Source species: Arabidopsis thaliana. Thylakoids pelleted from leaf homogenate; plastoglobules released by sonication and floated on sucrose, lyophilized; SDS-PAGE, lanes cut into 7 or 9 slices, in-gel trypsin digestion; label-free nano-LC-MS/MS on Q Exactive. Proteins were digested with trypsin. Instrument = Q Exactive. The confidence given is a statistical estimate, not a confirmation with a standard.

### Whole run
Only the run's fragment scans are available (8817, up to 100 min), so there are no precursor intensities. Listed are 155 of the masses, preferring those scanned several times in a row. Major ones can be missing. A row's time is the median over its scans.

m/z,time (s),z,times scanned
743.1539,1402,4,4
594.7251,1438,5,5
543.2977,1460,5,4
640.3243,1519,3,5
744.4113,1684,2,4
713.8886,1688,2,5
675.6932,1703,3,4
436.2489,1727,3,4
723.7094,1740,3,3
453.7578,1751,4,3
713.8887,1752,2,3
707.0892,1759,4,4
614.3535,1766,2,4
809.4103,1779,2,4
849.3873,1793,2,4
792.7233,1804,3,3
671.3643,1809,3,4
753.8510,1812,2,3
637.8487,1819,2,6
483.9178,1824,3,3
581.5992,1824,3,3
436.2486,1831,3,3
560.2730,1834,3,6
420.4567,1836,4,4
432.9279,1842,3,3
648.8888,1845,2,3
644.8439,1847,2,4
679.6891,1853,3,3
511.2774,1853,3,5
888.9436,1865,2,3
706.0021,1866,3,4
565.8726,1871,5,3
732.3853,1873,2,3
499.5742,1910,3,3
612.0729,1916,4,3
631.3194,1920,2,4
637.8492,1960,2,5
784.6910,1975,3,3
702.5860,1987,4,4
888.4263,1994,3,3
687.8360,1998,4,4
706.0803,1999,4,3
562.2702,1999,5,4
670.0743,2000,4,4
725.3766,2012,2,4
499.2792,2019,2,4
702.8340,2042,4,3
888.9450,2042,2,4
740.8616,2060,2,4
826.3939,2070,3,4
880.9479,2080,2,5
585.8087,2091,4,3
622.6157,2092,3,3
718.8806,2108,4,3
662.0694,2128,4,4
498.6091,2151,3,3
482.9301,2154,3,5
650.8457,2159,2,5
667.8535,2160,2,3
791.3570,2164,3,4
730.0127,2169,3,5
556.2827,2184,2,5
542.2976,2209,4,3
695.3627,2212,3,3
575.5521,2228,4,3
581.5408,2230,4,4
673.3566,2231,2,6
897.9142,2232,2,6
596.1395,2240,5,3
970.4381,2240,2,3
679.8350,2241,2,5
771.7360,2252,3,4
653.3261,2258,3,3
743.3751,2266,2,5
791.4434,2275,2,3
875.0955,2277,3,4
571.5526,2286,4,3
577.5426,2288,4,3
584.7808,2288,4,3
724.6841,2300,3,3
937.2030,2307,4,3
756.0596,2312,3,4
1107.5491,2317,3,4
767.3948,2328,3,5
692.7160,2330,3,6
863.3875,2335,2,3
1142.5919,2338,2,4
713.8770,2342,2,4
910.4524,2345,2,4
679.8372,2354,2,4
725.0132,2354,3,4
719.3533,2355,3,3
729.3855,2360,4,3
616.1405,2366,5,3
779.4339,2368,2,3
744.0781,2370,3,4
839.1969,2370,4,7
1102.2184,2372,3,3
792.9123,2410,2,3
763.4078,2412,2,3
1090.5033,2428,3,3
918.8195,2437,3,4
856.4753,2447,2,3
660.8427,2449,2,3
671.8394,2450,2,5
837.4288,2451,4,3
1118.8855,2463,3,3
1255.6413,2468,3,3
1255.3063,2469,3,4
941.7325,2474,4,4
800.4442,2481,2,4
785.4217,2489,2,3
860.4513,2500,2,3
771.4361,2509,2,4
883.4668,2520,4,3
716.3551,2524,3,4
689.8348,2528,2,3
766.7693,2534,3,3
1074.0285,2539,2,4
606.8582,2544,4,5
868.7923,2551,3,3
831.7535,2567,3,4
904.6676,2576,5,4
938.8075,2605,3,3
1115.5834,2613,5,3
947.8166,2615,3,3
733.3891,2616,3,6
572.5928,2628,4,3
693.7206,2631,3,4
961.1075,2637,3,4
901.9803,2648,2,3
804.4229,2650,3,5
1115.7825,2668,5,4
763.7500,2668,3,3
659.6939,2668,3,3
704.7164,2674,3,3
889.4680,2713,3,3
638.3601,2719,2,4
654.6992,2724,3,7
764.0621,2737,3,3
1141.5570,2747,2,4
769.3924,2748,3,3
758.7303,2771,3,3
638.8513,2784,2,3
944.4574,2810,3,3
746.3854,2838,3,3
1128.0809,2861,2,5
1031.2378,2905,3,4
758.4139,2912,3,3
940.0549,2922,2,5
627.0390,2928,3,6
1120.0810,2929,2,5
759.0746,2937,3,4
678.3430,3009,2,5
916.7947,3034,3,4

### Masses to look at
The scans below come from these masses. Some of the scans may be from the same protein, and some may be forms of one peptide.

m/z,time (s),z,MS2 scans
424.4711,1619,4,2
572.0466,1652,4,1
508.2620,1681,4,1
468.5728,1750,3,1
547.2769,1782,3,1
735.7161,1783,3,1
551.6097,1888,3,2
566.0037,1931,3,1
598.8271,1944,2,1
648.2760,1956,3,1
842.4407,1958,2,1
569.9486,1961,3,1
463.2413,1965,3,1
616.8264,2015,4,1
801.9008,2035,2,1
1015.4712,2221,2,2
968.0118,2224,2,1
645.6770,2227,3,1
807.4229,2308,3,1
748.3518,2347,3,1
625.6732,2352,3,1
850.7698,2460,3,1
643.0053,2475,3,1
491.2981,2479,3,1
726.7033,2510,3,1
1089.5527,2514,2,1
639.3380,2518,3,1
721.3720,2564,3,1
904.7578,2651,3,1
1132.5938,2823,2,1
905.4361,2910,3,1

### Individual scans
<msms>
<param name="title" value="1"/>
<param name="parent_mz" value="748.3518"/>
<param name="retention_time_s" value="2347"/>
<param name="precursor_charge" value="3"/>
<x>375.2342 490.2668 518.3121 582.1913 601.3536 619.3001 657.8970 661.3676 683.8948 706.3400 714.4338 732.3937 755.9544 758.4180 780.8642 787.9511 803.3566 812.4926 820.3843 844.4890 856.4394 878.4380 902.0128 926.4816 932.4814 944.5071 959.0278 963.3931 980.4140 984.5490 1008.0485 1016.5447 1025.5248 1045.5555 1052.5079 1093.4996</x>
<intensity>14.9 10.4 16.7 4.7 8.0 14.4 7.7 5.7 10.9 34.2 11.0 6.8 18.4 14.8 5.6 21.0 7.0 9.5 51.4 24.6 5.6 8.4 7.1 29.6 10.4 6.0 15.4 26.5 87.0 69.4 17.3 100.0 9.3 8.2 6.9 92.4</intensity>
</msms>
Best hit: VSAVLFDM(ox)DGVLC(cam)NSEDLSR (confidence 0.90)
Labelled peaks:
| m/z | ion |
|---|---|
| 375.23 | y3 |
| 490.27 | y4 |
| 619.30 | y5 |
| 706.34 | y6 |
| 732.39 | b7 |
| 803.36 | y7-NH3 |
| 820.38 | y7 |
| 963.39 | y8-NH3 |
| 980.41 | y8 |
| 1093.50 | y9 |

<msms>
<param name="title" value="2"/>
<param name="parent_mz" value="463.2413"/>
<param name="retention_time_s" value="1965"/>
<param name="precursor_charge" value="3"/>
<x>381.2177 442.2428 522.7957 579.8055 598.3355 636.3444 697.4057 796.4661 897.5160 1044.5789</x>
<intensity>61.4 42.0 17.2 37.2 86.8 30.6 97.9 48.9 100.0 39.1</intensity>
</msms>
Best hit: DMPFTVVGVHSAK (confidence 0.99)
Labelled peaks:
| m/z | ion |
|---|---|
| 381.22 | y11^3+ |
| 442.24 | y4 |
| 522.80 | y10^2+ |
| 598.34 | y6 |
| 697.41 | y7 |
| 796.47 | y8 |
| 897.52 | y9 |
| 1044.58 | y10 |

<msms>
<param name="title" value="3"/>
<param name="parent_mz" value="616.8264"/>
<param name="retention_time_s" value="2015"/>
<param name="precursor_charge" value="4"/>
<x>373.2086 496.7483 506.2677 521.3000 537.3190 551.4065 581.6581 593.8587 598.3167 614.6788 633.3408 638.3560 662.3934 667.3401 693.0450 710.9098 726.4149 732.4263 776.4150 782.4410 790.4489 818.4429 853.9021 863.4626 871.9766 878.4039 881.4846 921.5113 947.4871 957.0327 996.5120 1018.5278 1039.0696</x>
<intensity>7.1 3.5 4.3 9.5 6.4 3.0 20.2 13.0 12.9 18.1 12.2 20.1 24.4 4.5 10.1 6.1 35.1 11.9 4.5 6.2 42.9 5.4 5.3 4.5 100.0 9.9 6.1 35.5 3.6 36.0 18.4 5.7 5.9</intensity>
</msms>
Best hit: SETAYAVYQQHLANRPITVFR (confidence 0.90)
Labelled peaks:
| m/z | ion |
|---|---|
| 537.32 | y9^2+ |
| 581.66 | y14^3+ |
| 593.86 | y10^2+ |
| 614.68 | y15^3+ |
| 638.36 | y16^3+ |
| 662.39 | y11^2+ |
| 726.41 | y12^2+ |
| 790.45 | y13^2+ |
| 863.46 | y14-NH3^2+ |
| 871.98 | y14^2+ |
| 921.51 | y15^2+ |
| 957.03 | y16^2+ |

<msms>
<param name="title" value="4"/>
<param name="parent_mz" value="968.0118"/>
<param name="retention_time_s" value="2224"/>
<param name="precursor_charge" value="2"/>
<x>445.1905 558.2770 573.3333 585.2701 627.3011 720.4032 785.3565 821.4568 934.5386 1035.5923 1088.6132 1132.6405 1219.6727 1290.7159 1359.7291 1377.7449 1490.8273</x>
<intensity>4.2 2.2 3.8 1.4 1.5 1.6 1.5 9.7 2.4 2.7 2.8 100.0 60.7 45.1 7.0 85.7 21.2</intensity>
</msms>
Best hit: VESELSASPTITFTVTPR (confidence 0.99)
Labelled peaks:
| m/z | ion |
|---|---|
| 445.19 | b4 |
| 558.28 | b5 |
| 573.33 | y5 |
| 627.30 | b6-H2O |
| 720.40 | y6 |
| 785.36 | b8-H2O |
| 821.46 | y7 |
| 934.54 | y8 |
| 1035.59 | y9 |
| 1132.64 | y10 |
| 1219.67 | y11 |
| 1290.72 | y12 |
| 1359.73 | y13-H2O |
| 1377.74 | y13 |
| 1490.83 | y14 |

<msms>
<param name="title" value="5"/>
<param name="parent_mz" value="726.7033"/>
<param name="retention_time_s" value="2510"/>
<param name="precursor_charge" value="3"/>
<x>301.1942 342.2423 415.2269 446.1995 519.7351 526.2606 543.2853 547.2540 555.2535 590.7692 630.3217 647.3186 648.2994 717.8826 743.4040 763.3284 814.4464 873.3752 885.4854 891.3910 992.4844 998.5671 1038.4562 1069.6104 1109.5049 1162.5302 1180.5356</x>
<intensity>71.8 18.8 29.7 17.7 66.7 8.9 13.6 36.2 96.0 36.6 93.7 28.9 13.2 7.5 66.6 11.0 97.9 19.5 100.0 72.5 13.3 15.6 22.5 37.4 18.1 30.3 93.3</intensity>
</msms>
Best hit: M(ox)ATNLTDQFAALAALSQNPGK (confidence 0.99)
Labelled peaks:
| m/z | ion |
|---|---|
| 415.23 | y4 |
| 526.26 | y5-NH3 |
| 543.29 | y5 |
| 547.25 | b5 |
| 630.32 | y6 |
| 648.30 | b6 |
| 743.40 | y7 |
| 763.33 | b7 |
| 814.45 | y8 |
| 873.38 | b8-H2O |
| 885.49 | y9 |
| 891.39 | b8 |
| 998.57 | y10 |
| 1038.46 | b9 |
| 1069.61 | y11 |
| 1109.50 | b10 |
| 1162.53 | b11-H2O |
| 1180.54 | b11 |

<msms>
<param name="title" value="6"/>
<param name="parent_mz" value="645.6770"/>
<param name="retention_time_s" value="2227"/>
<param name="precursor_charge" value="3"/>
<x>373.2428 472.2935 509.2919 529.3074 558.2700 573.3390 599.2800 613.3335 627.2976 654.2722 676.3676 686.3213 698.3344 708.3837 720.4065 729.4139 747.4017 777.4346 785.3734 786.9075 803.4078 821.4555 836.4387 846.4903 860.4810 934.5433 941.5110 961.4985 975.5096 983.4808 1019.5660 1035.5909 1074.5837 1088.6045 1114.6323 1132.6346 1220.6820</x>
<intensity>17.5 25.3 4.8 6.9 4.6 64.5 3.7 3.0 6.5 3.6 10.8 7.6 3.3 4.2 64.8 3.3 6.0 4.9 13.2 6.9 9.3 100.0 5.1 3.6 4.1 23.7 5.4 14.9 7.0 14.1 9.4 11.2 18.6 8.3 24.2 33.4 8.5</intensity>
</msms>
Same neutral mass as scan 4, in a different charge state and at about the same time. The peaks in common include scan 4's y5, y6, y7, y8, y9 and y10.
Best hit: VESELSASPTITFTVTPR (confidence 0.90)
Labelled peaks:
| m/z | ion |
|---|---|
| 472.29 | y4 |
| 509.29 | y9-H2O^2+ |
| 573.34 | y5 |
| 627.30 | b6-H2O |
| 698.33 | b7-H2O |
| 720.41 | y6 |
| 785.37 | b8-H2O |
| 821.46 | y7 |
| 934.54 | y8 |
| 983.48 | b10-H2O |
| 1035.59 | y9 |
| 1114.63 | y10-H2O |
| 1132.63 | y10 |

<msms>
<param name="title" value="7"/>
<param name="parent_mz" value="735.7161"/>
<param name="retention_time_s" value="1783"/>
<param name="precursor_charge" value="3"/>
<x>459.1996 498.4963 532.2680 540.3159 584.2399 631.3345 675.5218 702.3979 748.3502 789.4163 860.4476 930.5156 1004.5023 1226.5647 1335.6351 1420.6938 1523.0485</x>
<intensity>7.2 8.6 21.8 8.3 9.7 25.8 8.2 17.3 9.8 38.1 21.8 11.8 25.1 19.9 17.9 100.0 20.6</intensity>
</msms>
Best hit: VVTELDKPSSSTTASAVELDR (confidence 0.90)
Labelled peaks:
| m/z | ion |
|---|---|
| 532.27 | y4 |
| 631.33 | y5 |
| 789.42 | y7 |
| 860.45 | y8 |
| 1420.69 | y14 |

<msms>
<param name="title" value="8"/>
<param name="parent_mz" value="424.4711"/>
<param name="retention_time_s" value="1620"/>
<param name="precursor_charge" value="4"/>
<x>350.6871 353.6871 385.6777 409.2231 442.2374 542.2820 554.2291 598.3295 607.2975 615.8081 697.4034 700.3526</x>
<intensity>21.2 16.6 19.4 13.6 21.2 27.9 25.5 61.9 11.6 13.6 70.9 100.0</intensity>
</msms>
Against scan 2, the neutral mass is about 307.15 Da heavier. Recurring here: scan 2's y4, y6 and y7.
Best hit: YKDM(ox)PFTVVGVHSAK (confidence 0.90)
Labelled peaks:
| m/z | ion |
|---|---|
| 442.24 | y4 |
| 554.23 | b4 |
| 598.33 | y6 |
| 697.40 | y7 |

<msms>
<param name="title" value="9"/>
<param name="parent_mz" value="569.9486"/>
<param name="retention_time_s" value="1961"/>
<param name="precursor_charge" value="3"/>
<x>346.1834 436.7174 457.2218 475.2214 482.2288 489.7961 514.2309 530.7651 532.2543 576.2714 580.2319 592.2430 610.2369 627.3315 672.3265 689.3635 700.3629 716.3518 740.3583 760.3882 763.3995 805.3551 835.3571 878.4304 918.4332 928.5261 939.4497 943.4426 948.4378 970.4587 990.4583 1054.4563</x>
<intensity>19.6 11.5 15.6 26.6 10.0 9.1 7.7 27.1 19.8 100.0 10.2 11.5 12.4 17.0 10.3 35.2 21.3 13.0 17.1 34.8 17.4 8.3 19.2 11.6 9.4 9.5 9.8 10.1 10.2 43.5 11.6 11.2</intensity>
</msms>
Best hit: GAQLSEPAGLAITENGR + an aluminium ion in place of three protons (+23.958 Da) (site open) (confidence 0.40); else none of these (confidence 0.60)
Labelled peaks:
| m/z | ion |
|---|---|
| 346.18 | y3 |
| 457.22 | y4-H2O |
| 475.22 | y4 |
| 576.27 | y5 |
| 610.24 | b6 |
| 672.33 | y6-NH3 |
| 689.36 | y6 |
| 760.39 | y7 |
| 835.36 | b9 |
| 948.44 | b10 |

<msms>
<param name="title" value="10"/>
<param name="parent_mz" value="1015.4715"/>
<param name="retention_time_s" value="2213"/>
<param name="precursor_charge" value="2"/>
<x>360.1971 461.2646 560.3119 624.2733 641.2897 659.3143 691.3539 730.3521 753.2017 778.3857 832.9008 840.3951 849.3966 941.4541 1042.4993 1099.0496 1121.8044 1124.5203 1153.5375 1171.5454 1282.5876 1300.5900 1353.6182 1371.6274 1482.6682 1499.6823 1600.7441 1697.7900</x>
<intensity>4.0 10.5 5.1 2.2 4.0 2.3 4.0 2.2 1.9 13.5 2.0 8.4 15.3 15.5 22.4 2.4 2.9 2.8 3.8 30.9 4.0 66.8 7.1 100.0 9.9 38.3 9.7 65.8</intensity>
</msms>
Best hit: AFNPTQAEETYSMVTANR (confidence 0.99)
Labelled peaks:
| m/z | ion |
|---|---|
| 360.20 | y3 |
| 560.31 | y5 |
| 659.31 | b6 |
| 691.35 | y6 |
| 730.35 | b7 |
| 778.39 | y7 |
| 840.40 | y15-H2O^2+ |
| 849.40 | y15^2+ |
| 941.45 | y8 |
| 1042.50 | y9 |
| 1153.54 | y10-H2O |
| 1171.55 | y10 |
| 1282.59 | y11-H2O |
| 1300.59 | y11 |
| 1353.62 | y12-H2O |
| 1371.63 | y12 |
| 1482.67 | y13-NH3 |
| 1499.68 | y13 |
| 1600.74 | y14 |
| 1697.79 | y15 |

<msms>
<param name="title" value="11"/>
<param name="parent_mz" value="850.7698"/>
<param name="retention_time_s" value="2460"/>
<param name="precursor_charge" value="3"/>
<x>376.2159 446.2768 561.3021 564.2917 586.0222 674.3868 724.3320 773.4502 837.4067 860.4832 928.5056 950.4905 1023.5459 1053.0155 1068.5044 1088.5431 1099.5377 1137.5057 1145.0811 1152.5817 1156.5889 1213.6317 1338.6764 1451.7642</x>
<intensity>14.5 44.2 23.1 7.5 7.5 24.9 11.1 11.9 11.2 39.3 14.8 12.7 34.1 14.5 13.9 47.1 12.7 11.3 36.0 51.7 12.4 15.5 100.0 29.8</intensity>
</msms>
Best hit: VYIAMAGQHQIWEYSVLDGITR (confidence 0.90)
Labelled peaks:
| m/z | ion |
|---|---|
| 376.22 | b3 |
| 446.28 | y4 |
| 561.30 | y5 |
| 674.39 | y6 |
| 773.45 | y7 |
| 837.41 | b14-NH3^2+ |
| 860.48 | y8 |
| 1023.55 | y9 |
| 1053.02 | b18^2+ |
| 1099.54 | b10 |
| 1152.58 | y10 |
| 1338.68 | y11 |
| 1451.76 | y12 |

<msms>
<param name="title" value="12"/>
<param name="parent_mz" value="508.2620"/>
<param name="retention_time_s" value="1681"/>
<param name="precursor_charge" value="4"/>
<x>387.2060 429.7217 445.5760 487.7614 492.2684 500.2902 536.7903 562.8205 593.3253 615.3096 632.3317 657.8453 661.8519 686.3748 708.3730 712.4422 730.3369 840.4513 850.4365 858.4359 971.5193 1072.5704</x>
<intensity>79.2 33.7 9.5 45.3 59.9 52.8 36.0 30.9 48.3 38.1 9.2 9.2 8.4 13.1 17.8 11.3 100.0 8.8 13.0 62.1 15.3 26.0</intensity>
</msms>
Best hit: M(ox)GKPGQTEITLKDDLPDR (confidence 0.99)
Labelled peaks:
| m/z | ion |
|---|---|
| 387.21 | y3 |
| 429.72 | y7^2+ |
| 500.29 | y4 |
| 536.79 | y9^2+ |
| 593.33 | y10^2+ |
| 615.31 | y5 |
| 657.85 | y11^2+ |
| 708.37 | b13^2+ |
| 730.34 | y6 |
| 840.45 | y15-H2O^2+ |
| 858.44 | y7 |
| 971.52 | y8 |
| 1072.57 | y9 |

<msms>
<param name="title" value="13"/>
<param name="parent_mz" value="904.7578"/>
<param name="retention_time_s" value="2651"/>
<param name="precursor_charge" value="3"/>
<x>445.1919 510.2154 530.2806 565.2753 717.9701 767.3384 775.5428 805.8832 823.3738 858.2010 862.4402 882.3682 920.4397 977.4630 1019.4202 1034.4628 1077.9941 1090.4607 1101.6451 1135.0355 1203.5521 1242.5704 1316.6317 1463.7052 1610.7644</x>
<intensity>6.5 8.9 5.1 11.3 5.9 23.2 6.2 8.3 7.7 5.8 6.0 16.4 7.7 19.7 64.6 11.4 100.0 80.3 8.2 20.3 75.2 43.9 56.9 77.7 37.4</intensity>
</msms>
Best hit: VETDLSNDDLFFLLAHDSDEFNR (confidence 0.99)
Labelled peaks:
| m/z | ion |
|---|---|
| 445.19 | b4 |
| 510.22 | y8^2+ |
| 565.28 | y4 |
| 767.34 | y6 |
| 805.88 | y13^2+ |
| 862.44 | y14^2+ |
| 882.37 | y7 |
| 977.46 | y16^2+ |
| 1019.42 | y8 |
| 1034.46 | y17^2+ |
| 1077.99 | y18^2+ |
| 1090.46 | y9 |
| 1203.55 | y10 |
| 1242.57 | y21^2+ |
| 1316.63 | y11 |
| 1463.71 | y12 |
| 1610.76 | y13 |

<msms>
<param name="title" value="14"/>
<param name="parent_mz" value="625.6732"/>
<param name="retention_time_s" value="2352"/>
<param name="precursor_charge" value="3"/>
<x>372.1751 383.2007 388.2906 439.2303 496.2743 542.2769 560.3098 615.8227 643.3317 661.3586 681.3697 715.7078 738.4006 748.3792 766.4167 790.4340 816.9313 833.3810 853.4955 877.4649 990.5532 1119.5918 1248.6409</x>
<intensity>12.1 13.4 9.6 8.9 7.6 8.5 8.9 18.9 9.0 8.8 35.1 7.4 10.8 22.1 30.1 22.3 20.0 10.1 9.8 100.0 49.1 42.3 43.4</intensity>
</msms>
Best hit: ELTGLLEEISGSEELKK (confidence 0.99)
Labelled peaks:
| m/z | ion |
|---|---|
| 372.18 | int(LEE) |
| 388.29 | y3 |
| 439.23 | y8^2+ |
| 496.27 | b5-H2O |
| 615.82 | y11-H2O^2+ |
| 681.37 | y12^2+ |
| 738.40 | b7-H2O |
| 766.42 | y14^2+ |
| 790.43 | y7 |
| 816.93 | y15^2+ |
| 877.46 | y8 |
| 990.55 | y9 |
| 1119.59 | y10 |
| 1248.64 | y11 |

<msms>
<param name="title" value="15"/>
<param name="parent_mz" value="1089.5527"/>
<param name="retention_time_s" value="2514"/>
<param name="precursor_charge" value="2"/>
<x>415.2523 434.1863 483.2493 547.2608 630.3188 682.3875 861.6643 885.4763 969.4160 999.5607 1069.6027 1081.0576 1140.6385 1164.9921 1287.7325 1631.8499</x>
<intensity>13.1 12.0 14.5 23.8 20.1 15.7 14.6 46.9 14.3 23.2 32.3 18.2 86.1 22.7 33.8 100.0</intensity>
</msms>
The same neutral mass as scan 5, at another charge and at about the same time. The peaks in common include that scan's b5, y6, y9 and y11.
Best hit: M(ox)ATNLTDQFAALAALSQNPGK (confidence 0.90)
Labelled peaks:
| m/z | ion |
|---|---|
| 547.26 | b5 |
| 630.32 | y6 |
| 885.48 | y9 |
| 1069.60 | y11 |
| 1140.64 | y12 |
| 1631.85 | y16 |

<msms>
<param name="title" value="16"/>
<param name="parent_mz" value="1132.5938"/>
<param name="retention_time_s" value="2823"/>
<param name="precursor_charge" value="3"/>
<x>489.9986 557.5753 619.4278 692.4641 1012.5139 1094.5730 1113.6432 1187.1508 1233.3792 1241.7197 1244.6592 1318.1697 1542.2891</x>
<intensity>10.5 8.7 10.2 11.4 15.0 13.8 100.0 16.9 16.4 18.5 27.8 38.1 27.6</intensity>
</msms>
Best hit: AAGLSLTM(ox)FDAIVSADAFEN(deam)LKPAPDIFLAAAK (confidence 0.45); else none of these (confidence 0.55)
Labelled peaks:
| m/z | ion |
|---|---|
| 1113.64 | y11 |
| 1187.15 | y23^2+ |
| 1241.72 | y12 |
| 1244.66 | y24^2+ |
| 1318.17 | y25^2+ |
| 1542.29 | y29^2+ |

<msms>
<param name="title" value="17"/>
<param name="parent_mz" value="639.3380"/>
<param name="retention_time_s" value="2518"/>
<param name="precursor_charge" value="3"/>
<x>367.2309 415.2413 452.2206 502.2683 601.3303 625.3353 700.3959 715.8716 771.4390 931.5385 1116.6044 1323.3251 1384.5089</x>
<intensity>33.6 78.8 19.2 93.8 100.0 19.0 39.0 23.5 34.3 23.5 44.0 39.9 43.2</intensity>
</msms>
Best hit: ELGINSWPTFAVVSPNGK (confidence 0.90)
Labelled peaks:
| m/z | ion |
|---|---|
| 502.27 | y5 |
| 601.33 | y6 |
| 700.40 | y7 |
| 771.44 | y8 |
| 1116.60 | y11 |

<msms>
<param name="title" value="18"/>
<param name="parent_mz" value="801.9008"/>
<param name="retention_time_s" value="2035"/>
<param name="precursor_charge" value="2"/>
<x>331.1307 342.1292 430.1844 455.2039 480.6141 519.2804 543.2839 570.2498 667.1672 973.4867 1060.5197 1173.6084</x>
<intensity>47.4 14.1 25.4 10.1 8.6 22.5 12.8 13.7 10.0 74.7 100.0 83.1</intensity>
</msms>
Best hit: DSQVLSPDEIDVASK (confidence 0.90)
Labelled peaks:
| m/z | ion |
|---|---|
| 331.13 | b3 |
| 342.13 | int(PDE) |
| 519.28 | y5 |
| 543.28 | b5 |
| 973.49 | y9 |
| 1060.52 | y10 |
| 1173.61 | y11 |

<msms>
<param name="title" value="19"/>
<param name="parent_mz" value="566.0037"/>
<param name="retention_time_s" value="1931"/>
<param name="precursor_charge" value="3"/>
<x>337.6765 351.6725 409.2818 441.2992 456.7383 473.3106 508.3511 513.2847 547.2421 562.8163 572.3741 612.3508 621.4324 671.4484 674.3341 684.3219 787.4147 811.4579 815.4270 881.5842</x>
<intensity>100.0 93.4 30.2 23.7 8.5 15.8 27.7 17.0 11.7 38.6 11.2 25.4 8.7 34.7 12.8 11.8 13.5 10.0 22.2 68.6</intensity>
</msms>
Best hit: HAIQDHLPIVVVINK (confidence 0.90)
Labelled peaks:
| m/z | ion |
|---|---|
| 351.67 | b6^2+ |
| 409.28 | int(PIVV) |
| 441.30 | y8^2+ |
| 456.74 | b8^2+ |
| 473.31 | y4 |
| 508.35 | int(PIVVV) |
| 513.28 | b9^2+ |
| 562.82 | b10^2+ |
| 572.37 | y5 |
| 612.35 | b11^2+ |
| 621.43 | int(PIVVVI) |
| 671.45 | y6 |
| 684.32 | b6-H2O |
| 815.43 | b7 |
| 881.58 | y8 |

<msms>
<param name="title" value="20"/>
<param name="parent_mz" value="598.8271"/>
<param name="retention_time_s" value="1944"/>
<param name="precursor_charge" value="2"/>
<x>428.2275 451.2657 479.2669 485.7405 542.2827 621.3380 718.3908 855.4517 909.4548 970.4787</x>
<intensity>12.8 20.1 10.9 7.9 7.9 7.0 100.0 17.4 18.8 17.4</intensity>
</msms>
Best hit: LLDHPAFDLR (confidence 0.99)
Labelled peaks:
| m/z | ion |
|---|---|
| 428.23 | y7^2+ |
| 451.27 | a4 |
| 479.27 | b4 |
| 485.74 | y8^2+ |
| 542.28 | y9^2+ |
| 621.34 | y5 |
| 718.39 | y6 |
| 855.45 | y7 |
| 909.45 | b8 |
| 970.48 | y8 |

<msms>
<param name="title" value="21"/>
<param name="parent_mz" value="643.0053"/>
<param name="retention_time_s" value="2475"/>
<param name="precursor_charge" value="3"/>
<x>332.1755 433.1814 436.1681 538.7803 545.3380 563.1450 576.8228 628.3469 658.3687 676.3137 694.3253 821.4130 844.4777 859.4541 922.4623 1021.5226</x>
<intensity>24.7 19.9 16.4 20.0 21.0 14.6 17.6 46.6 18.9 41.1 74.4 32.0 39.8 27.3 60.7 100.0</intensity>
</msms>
Best hit: M(ox)IAFNTLVVTEM(ox)VADIK (confidence 0.90)
Labelled peaks:
| m/z | ion |
|---|---|
| 433.18 | int(M(ox)VAD) |
| 545.34 | y5 |
| 676.31 | b6-H2O |
| 694.33 | b6 |
| 821.41 | y7 |
| 922.46 | y8 |
| 1021.52 | y9 |

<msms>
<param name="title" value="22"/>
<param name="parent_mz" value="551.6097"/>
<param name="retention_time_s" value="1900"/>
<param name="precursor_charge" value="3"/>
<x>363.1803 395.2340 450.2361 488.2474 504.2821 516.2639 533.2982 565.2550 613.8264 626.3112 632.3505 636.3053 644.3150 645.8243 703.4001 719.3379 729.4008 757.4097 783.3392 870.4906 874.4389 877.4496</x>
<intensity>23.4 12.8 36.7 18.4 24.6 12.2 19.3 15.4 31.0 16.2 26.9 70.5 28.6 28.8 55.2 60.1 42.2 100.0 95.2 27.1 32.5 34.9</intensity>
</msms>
Best hit: no reliable match

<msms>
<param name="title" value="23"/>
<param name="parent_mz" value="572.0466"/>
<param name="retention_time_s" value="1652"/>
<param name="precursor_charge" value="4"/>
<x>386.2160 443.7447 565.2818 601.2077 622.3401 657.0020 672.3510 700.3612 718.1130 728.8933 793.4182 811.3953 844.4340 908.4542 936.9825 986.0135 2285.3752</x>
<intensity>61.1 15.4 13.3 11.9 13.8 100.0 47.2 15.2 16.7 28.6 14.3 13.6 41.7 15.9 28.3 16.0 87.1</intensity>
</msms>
Best hit: MGKPGQTEITLKDDLPDRDR (confidence 0.90)
Labelled peaks:
| m/z | ion |
|---|---|
| 386.22 | y6^2+ |
| 565.28 | y9^2+ |
| 657.00 | y17^3+ |
| 672.35 | y11^2+ |
| 700.36 | b13^2+ |
| 728.89 | y12^2+ |
| 793.42 | y13^2+ |

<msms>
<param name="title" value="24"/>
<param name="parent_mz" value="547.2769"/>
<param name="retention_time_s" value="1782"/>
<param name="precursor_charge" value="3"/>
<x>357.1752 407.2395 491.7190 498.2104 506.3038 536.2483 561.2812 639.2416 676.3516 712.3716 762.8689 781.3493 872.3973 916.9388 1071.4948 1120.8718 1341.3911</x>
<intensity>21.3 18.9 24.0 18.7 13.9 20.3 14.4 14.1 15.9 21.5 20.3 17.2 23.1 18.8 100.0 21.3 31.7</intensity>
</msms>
Best hit: VQDLLAQC(cam)GEHLEK (confidence 0.60); else none of these (confidence 0.40)
Labelled peaks:
| m/z | ion |
|---|---|
| 357.18 | int(QDL) |
| 491.72 | y8-H2O^2+ |
| 536.25 | y9^2+ |
| 712.37 | y6 |
| 872.40 | y7 |
| 1071.49 | y9 |

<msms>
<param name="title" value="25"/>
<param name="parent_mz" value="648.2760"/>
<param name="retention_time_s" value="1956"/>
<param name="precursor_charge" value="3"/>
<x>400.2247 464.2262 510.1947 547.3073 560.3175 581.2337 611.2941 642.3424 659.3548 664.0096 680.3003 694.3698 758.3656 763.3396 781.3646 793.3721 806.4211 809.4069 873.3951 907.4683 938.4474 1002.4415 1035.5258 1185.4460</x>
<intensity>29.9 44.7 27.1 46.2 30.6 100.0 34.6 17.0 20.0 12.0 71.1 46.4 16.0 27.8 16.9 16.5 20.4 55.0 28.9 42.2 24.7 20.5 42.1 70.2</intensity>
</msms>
Best hit: HDEQAVTC(cam)EDFFAAM(ox)R (confidence 0.99)
Labelled peaks:
| m/z | ion |
|---|---|
| 464.23 | y4 |
| 510.19 | b4 |
| 581.23 | b5 |
| 611.29 | y5 |
| 680.30 | b6 |
| 694.37 | y6-CH4SO |
| 758.37 | y6 |
| 763.34 | b7-H2O |
| 873.40 | y7 |
| 1002.44 | y8 |
| 1185.45 | b10 |

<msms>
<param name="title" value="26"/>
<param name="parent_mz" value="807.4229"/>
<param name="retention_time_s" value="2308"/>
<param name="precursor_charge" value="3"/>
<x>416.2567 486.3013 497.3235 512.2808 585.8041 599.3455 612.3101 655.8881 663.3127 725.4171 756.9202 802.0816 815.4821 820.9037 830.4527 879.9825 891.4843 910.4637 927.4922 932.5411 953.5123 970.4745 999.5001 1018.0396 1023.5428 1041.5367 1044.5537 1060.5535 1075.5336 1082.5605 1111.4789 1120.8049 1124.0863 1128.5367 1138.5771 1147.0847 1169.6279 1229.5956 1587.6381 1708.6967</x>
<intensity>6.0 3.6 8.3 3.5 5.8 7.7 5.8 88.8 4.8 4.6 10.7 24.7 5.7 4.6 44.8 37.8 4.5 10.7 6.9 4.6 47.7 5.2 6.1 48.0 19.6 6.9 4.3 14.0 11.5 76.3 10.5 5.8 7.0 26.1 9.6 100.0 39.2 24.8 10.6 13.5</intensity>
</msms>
Best hit: KQEEFVFSDIPERPVPSLFR (confidence 0.90)
Labelled peaks:
| m/z | ion |
|---|---|
| 486.30 | y8^2+ |
| 599.35 | y10^2+ |
| 612.31 | b10^2+ |
| 655.89 | y11^2+ |
| 756.92 | y13^2+ |
| 815.48 | y7 |
| 830.45 | y14^2+ |
| 879.98 | y15^2+ |
| 953.51 | y16^2+ |
| 1018.04 | y17^2+ |
| 1041.54 | b18-NH3^2+ |
| 1082.56 | y18^2+ |

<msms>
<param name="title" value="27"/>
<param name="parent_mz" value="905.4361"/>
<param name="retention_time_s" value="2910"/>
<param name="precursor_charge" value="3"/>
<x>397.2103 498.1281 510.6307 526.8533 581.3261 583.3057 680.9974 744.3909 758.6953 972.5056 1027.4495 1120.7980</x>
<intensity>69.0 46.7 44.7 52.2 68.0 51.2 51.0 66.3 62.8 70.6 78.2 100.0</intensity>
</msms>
Best hit: AVPAEPMSWEVSEELSDLYAIYSK (confidence 0.60); else none of these (confidence 0.40)
Labelled peaks:
| m/z | ion |
|---|---|
| 397.21 | y3 |
| 581.33 | y5 |
| 744.39 | y6 |
| 972.51 | y8 |

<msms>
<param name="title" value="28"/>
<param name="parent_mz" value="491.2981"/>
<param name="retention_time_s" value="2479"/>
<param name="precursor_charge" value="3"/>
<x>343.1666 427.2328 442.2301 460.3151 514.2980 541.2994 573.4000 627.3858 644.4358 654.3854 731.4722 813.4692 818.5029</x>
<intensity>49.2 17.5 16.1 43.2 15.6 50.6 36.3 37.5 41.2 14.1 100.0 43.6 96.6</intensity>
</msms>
Best hit: VVVENISSALSILK (confidence 0.90)
Labelled peaks:
| m/z | ion |
|---|---|
| 442.23 | int(VVEN) |
| 460.32 | y4 |
| 541.30 | b5 |
| 573.40 | y5 |
| 644.44 | y6 |
| 654.39 | b6 |
| 731.47 | y7 |
| 818.50 | y8 |

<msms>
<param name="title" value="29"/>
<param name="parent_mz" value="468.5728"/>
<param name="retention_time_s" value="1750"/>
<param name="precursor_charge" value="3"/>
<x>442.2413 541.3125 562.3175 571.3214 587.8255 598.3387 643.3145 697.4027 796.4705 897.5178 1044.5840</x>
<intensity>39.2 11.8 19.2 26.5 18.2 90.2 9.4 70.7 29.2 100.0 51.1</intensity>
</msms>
Against scan 2, the neutral mass is about 15.99 Da heavier. Shared peaks include that scan's y4, y6, y7, y8, y9 and y10.
Best hit: DM(ox)PFTVVGVHSAK (confidence 0.99)
Labelled peaks:
| m/z | ion |
|---|---|
| 442.24 | y4 |
| 541.31 | y5 |
| 562.32 | y11-H2O^2+ |
| 571.32 | y11^2+ |
| 598.34 | y6 |
| 643.31 | b6-CH4SO |
| 697.40 | y7 |
| 796.47 | y8 |
| 897.52 | y9 |
| 1044.58 | y10 |

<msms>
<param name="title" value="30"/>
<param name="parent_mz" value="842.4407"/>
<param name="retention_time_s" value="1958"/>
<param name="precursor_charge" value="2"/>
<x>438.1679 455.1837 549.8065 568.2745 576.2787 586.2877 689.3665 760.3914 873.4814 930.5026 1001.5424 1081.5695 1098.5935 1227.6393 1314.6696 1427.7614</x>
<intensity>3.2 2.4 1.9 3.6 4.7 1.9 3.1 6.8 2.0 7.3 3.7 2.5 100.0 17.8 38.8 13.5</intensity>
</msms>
Best hit: GAQLSEPAGLAITENGR (confidence 0.99)
Labelled peaks:
| m/z | ion |
|---|---|
| 549.81 | y11^2+ |
| 568.27 | b6-H2O |
| 576.28 | y5 |
| 586.29 | b6 |
| 689.37 | y6 |
| 760.39 | y7 |
| 873.48 | y8 |
| 930.50 | y9 |
| 1001.54 | y10 |
| 1081.57 | y11-NH3 |
| 1098.59 | y11 |
| 1227.64 | y12 |
| 1314.67 | y13 |
| 1427.76 | y14 |

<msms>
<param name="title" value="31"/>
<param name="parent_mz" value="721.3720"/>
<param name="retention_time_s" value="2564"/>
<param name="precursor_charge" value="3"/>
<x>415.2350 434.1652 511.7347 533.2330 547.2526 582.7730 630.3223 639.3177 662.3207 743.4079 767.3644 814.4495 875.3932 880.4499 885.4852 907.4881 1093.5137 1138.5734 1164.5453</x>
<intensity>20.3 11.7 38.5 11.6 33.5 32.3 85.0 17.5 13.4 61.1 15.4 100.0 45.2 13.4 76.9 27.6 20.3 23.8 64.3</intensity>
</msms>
Relative to scan 5, this peptide measures about 15.99 Da lighter. The peaks in common include scan 5's y4, y6, y7, y8 and y9. Shifted by that mass: that scan's b8 to 875.39, b10 to 1093.51, b11 to 1164.55.
Best hit: MATNLTDQFAALAALSQNPGK (confidence 0.90)
Labelled peaks:
| m/z | ion |
|---|---|
| 415.24 | y4 |
| 630.32 | y6 |
| 743.41 | y7 |
| 814.45 | y8 |
| 875.39 | b8 |
| 885.49 | y9 |
| 1093.51 | b10 |
| 1164.55 | b11 |

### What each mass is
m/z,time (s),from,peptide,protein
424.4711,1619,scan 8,YKDM(ox)PFTVVGVHSAK,SOQ1
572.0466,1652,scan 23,MGKPGQTEITLKDDLPDRDR,TIC110
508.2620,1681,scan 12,M(ox)GKPGQTEITLKDDLPDR,TIC110
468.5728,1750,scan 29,DM(ox)PFTVVGVHSAK,SOQ1
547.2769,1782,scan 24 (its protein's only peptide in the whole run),VQDLLAQC(cam)GEHLEK (uncertain),"RPN1A, if the peptide is right (rests on one peptide)"
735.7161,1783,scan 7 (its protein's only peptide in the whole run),VVTELDKPSSSTTASAVELDR,CAO (rests on one peptide)
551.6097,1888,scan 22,unassigned,-
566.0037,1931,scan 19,HAIQDHLPIVVVINK,CLO (or a close relative)
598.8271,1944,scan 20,LLDHPAFDLR,MPA1
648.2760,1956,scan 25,HDEQAVTC(cam)EDFFAAM(ox)R,MPA1
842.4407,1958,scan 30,GAQLSEPAGLAITENGR,SOQ1
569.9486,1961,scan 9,GAQLSEPAGLAITENGR with an aluminium ion in place of three protons (+23.958 Da); the site is not settled (only a guess),"SOQ1, if the peptide is right"
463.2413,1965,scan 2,DMPFTVVGVHSAK,SOQ1
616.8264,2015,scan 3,SETAYAVYQQHLANRPITVFR,GLU2
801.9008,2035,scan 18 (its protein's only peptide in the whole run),DSQVLSPDEIDVASK,SLH domain-containing protein (Q9FHB9) (rests on one peptide)
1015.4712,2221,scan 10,AFNPTQAEETYSMVTANR,psbD
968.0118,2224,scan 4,VESELSASPTITFTVTPR,SOQ1
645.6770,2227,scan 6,VESELSASPTITFTVTPR,SOQ1
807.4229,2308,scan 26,KQEEFVFSDIPERPVPSLFR,a variant or close relative of MPA1
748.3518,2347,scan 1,VSAVLFDM(ox)DGVLC(cam)NSEDLSR,SOQ1
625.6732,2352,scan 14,ELTGLLEEISGSEELKK,SMC1
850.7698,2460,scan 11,VYIAMAGQHQIWEYSVLDGITR,SOQ1
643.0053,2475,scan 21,M(ox)IAFNTLVVTEM(ox)VADIK,TIC110
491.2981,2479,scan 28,VVVENISSALSILK,TIC110
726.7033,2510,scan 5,M(ox)ATNLTDQFAALAALSQNPGK,MPA1
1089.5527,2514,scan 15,M(ox)ATNLTDQFAALAALSQNPGK,MPA1
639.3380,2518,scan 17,ELGINSWPTFAVVSPNGK,SOQ1
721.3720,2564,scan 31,MATNLTDQFAALAALSQNPGK,MPA1
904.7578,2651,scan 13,VETDLSNDDLFFLLAHDSDEFNR,MPA1
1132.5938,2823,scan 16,AAGLSLTM(ox)FDAIVSADAFEN(deam)LKPAPDIFLAAAK (only a guess),"SOQ1, if the peptide is right"
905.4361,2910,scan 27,AVPAEPMSWEVSEELSDLYAIYSK (uncertain),"TIC110, if the peptide is right"

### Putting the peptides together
- Scans 1, 2, 4, 6, 8, 11, 17, 29 and 30: 7 peptides of Protein SUPPRESSOR OF QUENCHING 1, chloroplastic (SOQ1, Q8VZ10). These scans cover residues 74-93, 448-462, 496-513, 696-717, 854-870 and 1025-1042 of its 1055 residues. Scans 9 and 16 may belong here too.
- Scans 5, 13, 15, 20, 25, 26 and 31: 5 peptides of Puromycin-sensitive aminopeptidase (MPA1, Q8H0S9) or of its close relatives.
- Scans 12, 21, 23 and 28: 4 peptides of Protein TIC110, chloroplastic (TIC110, Q8LPR9). These scans cover residues 349-362, 638-654 and 698-717 of its 1016 residues. Scan 27 may belong here too.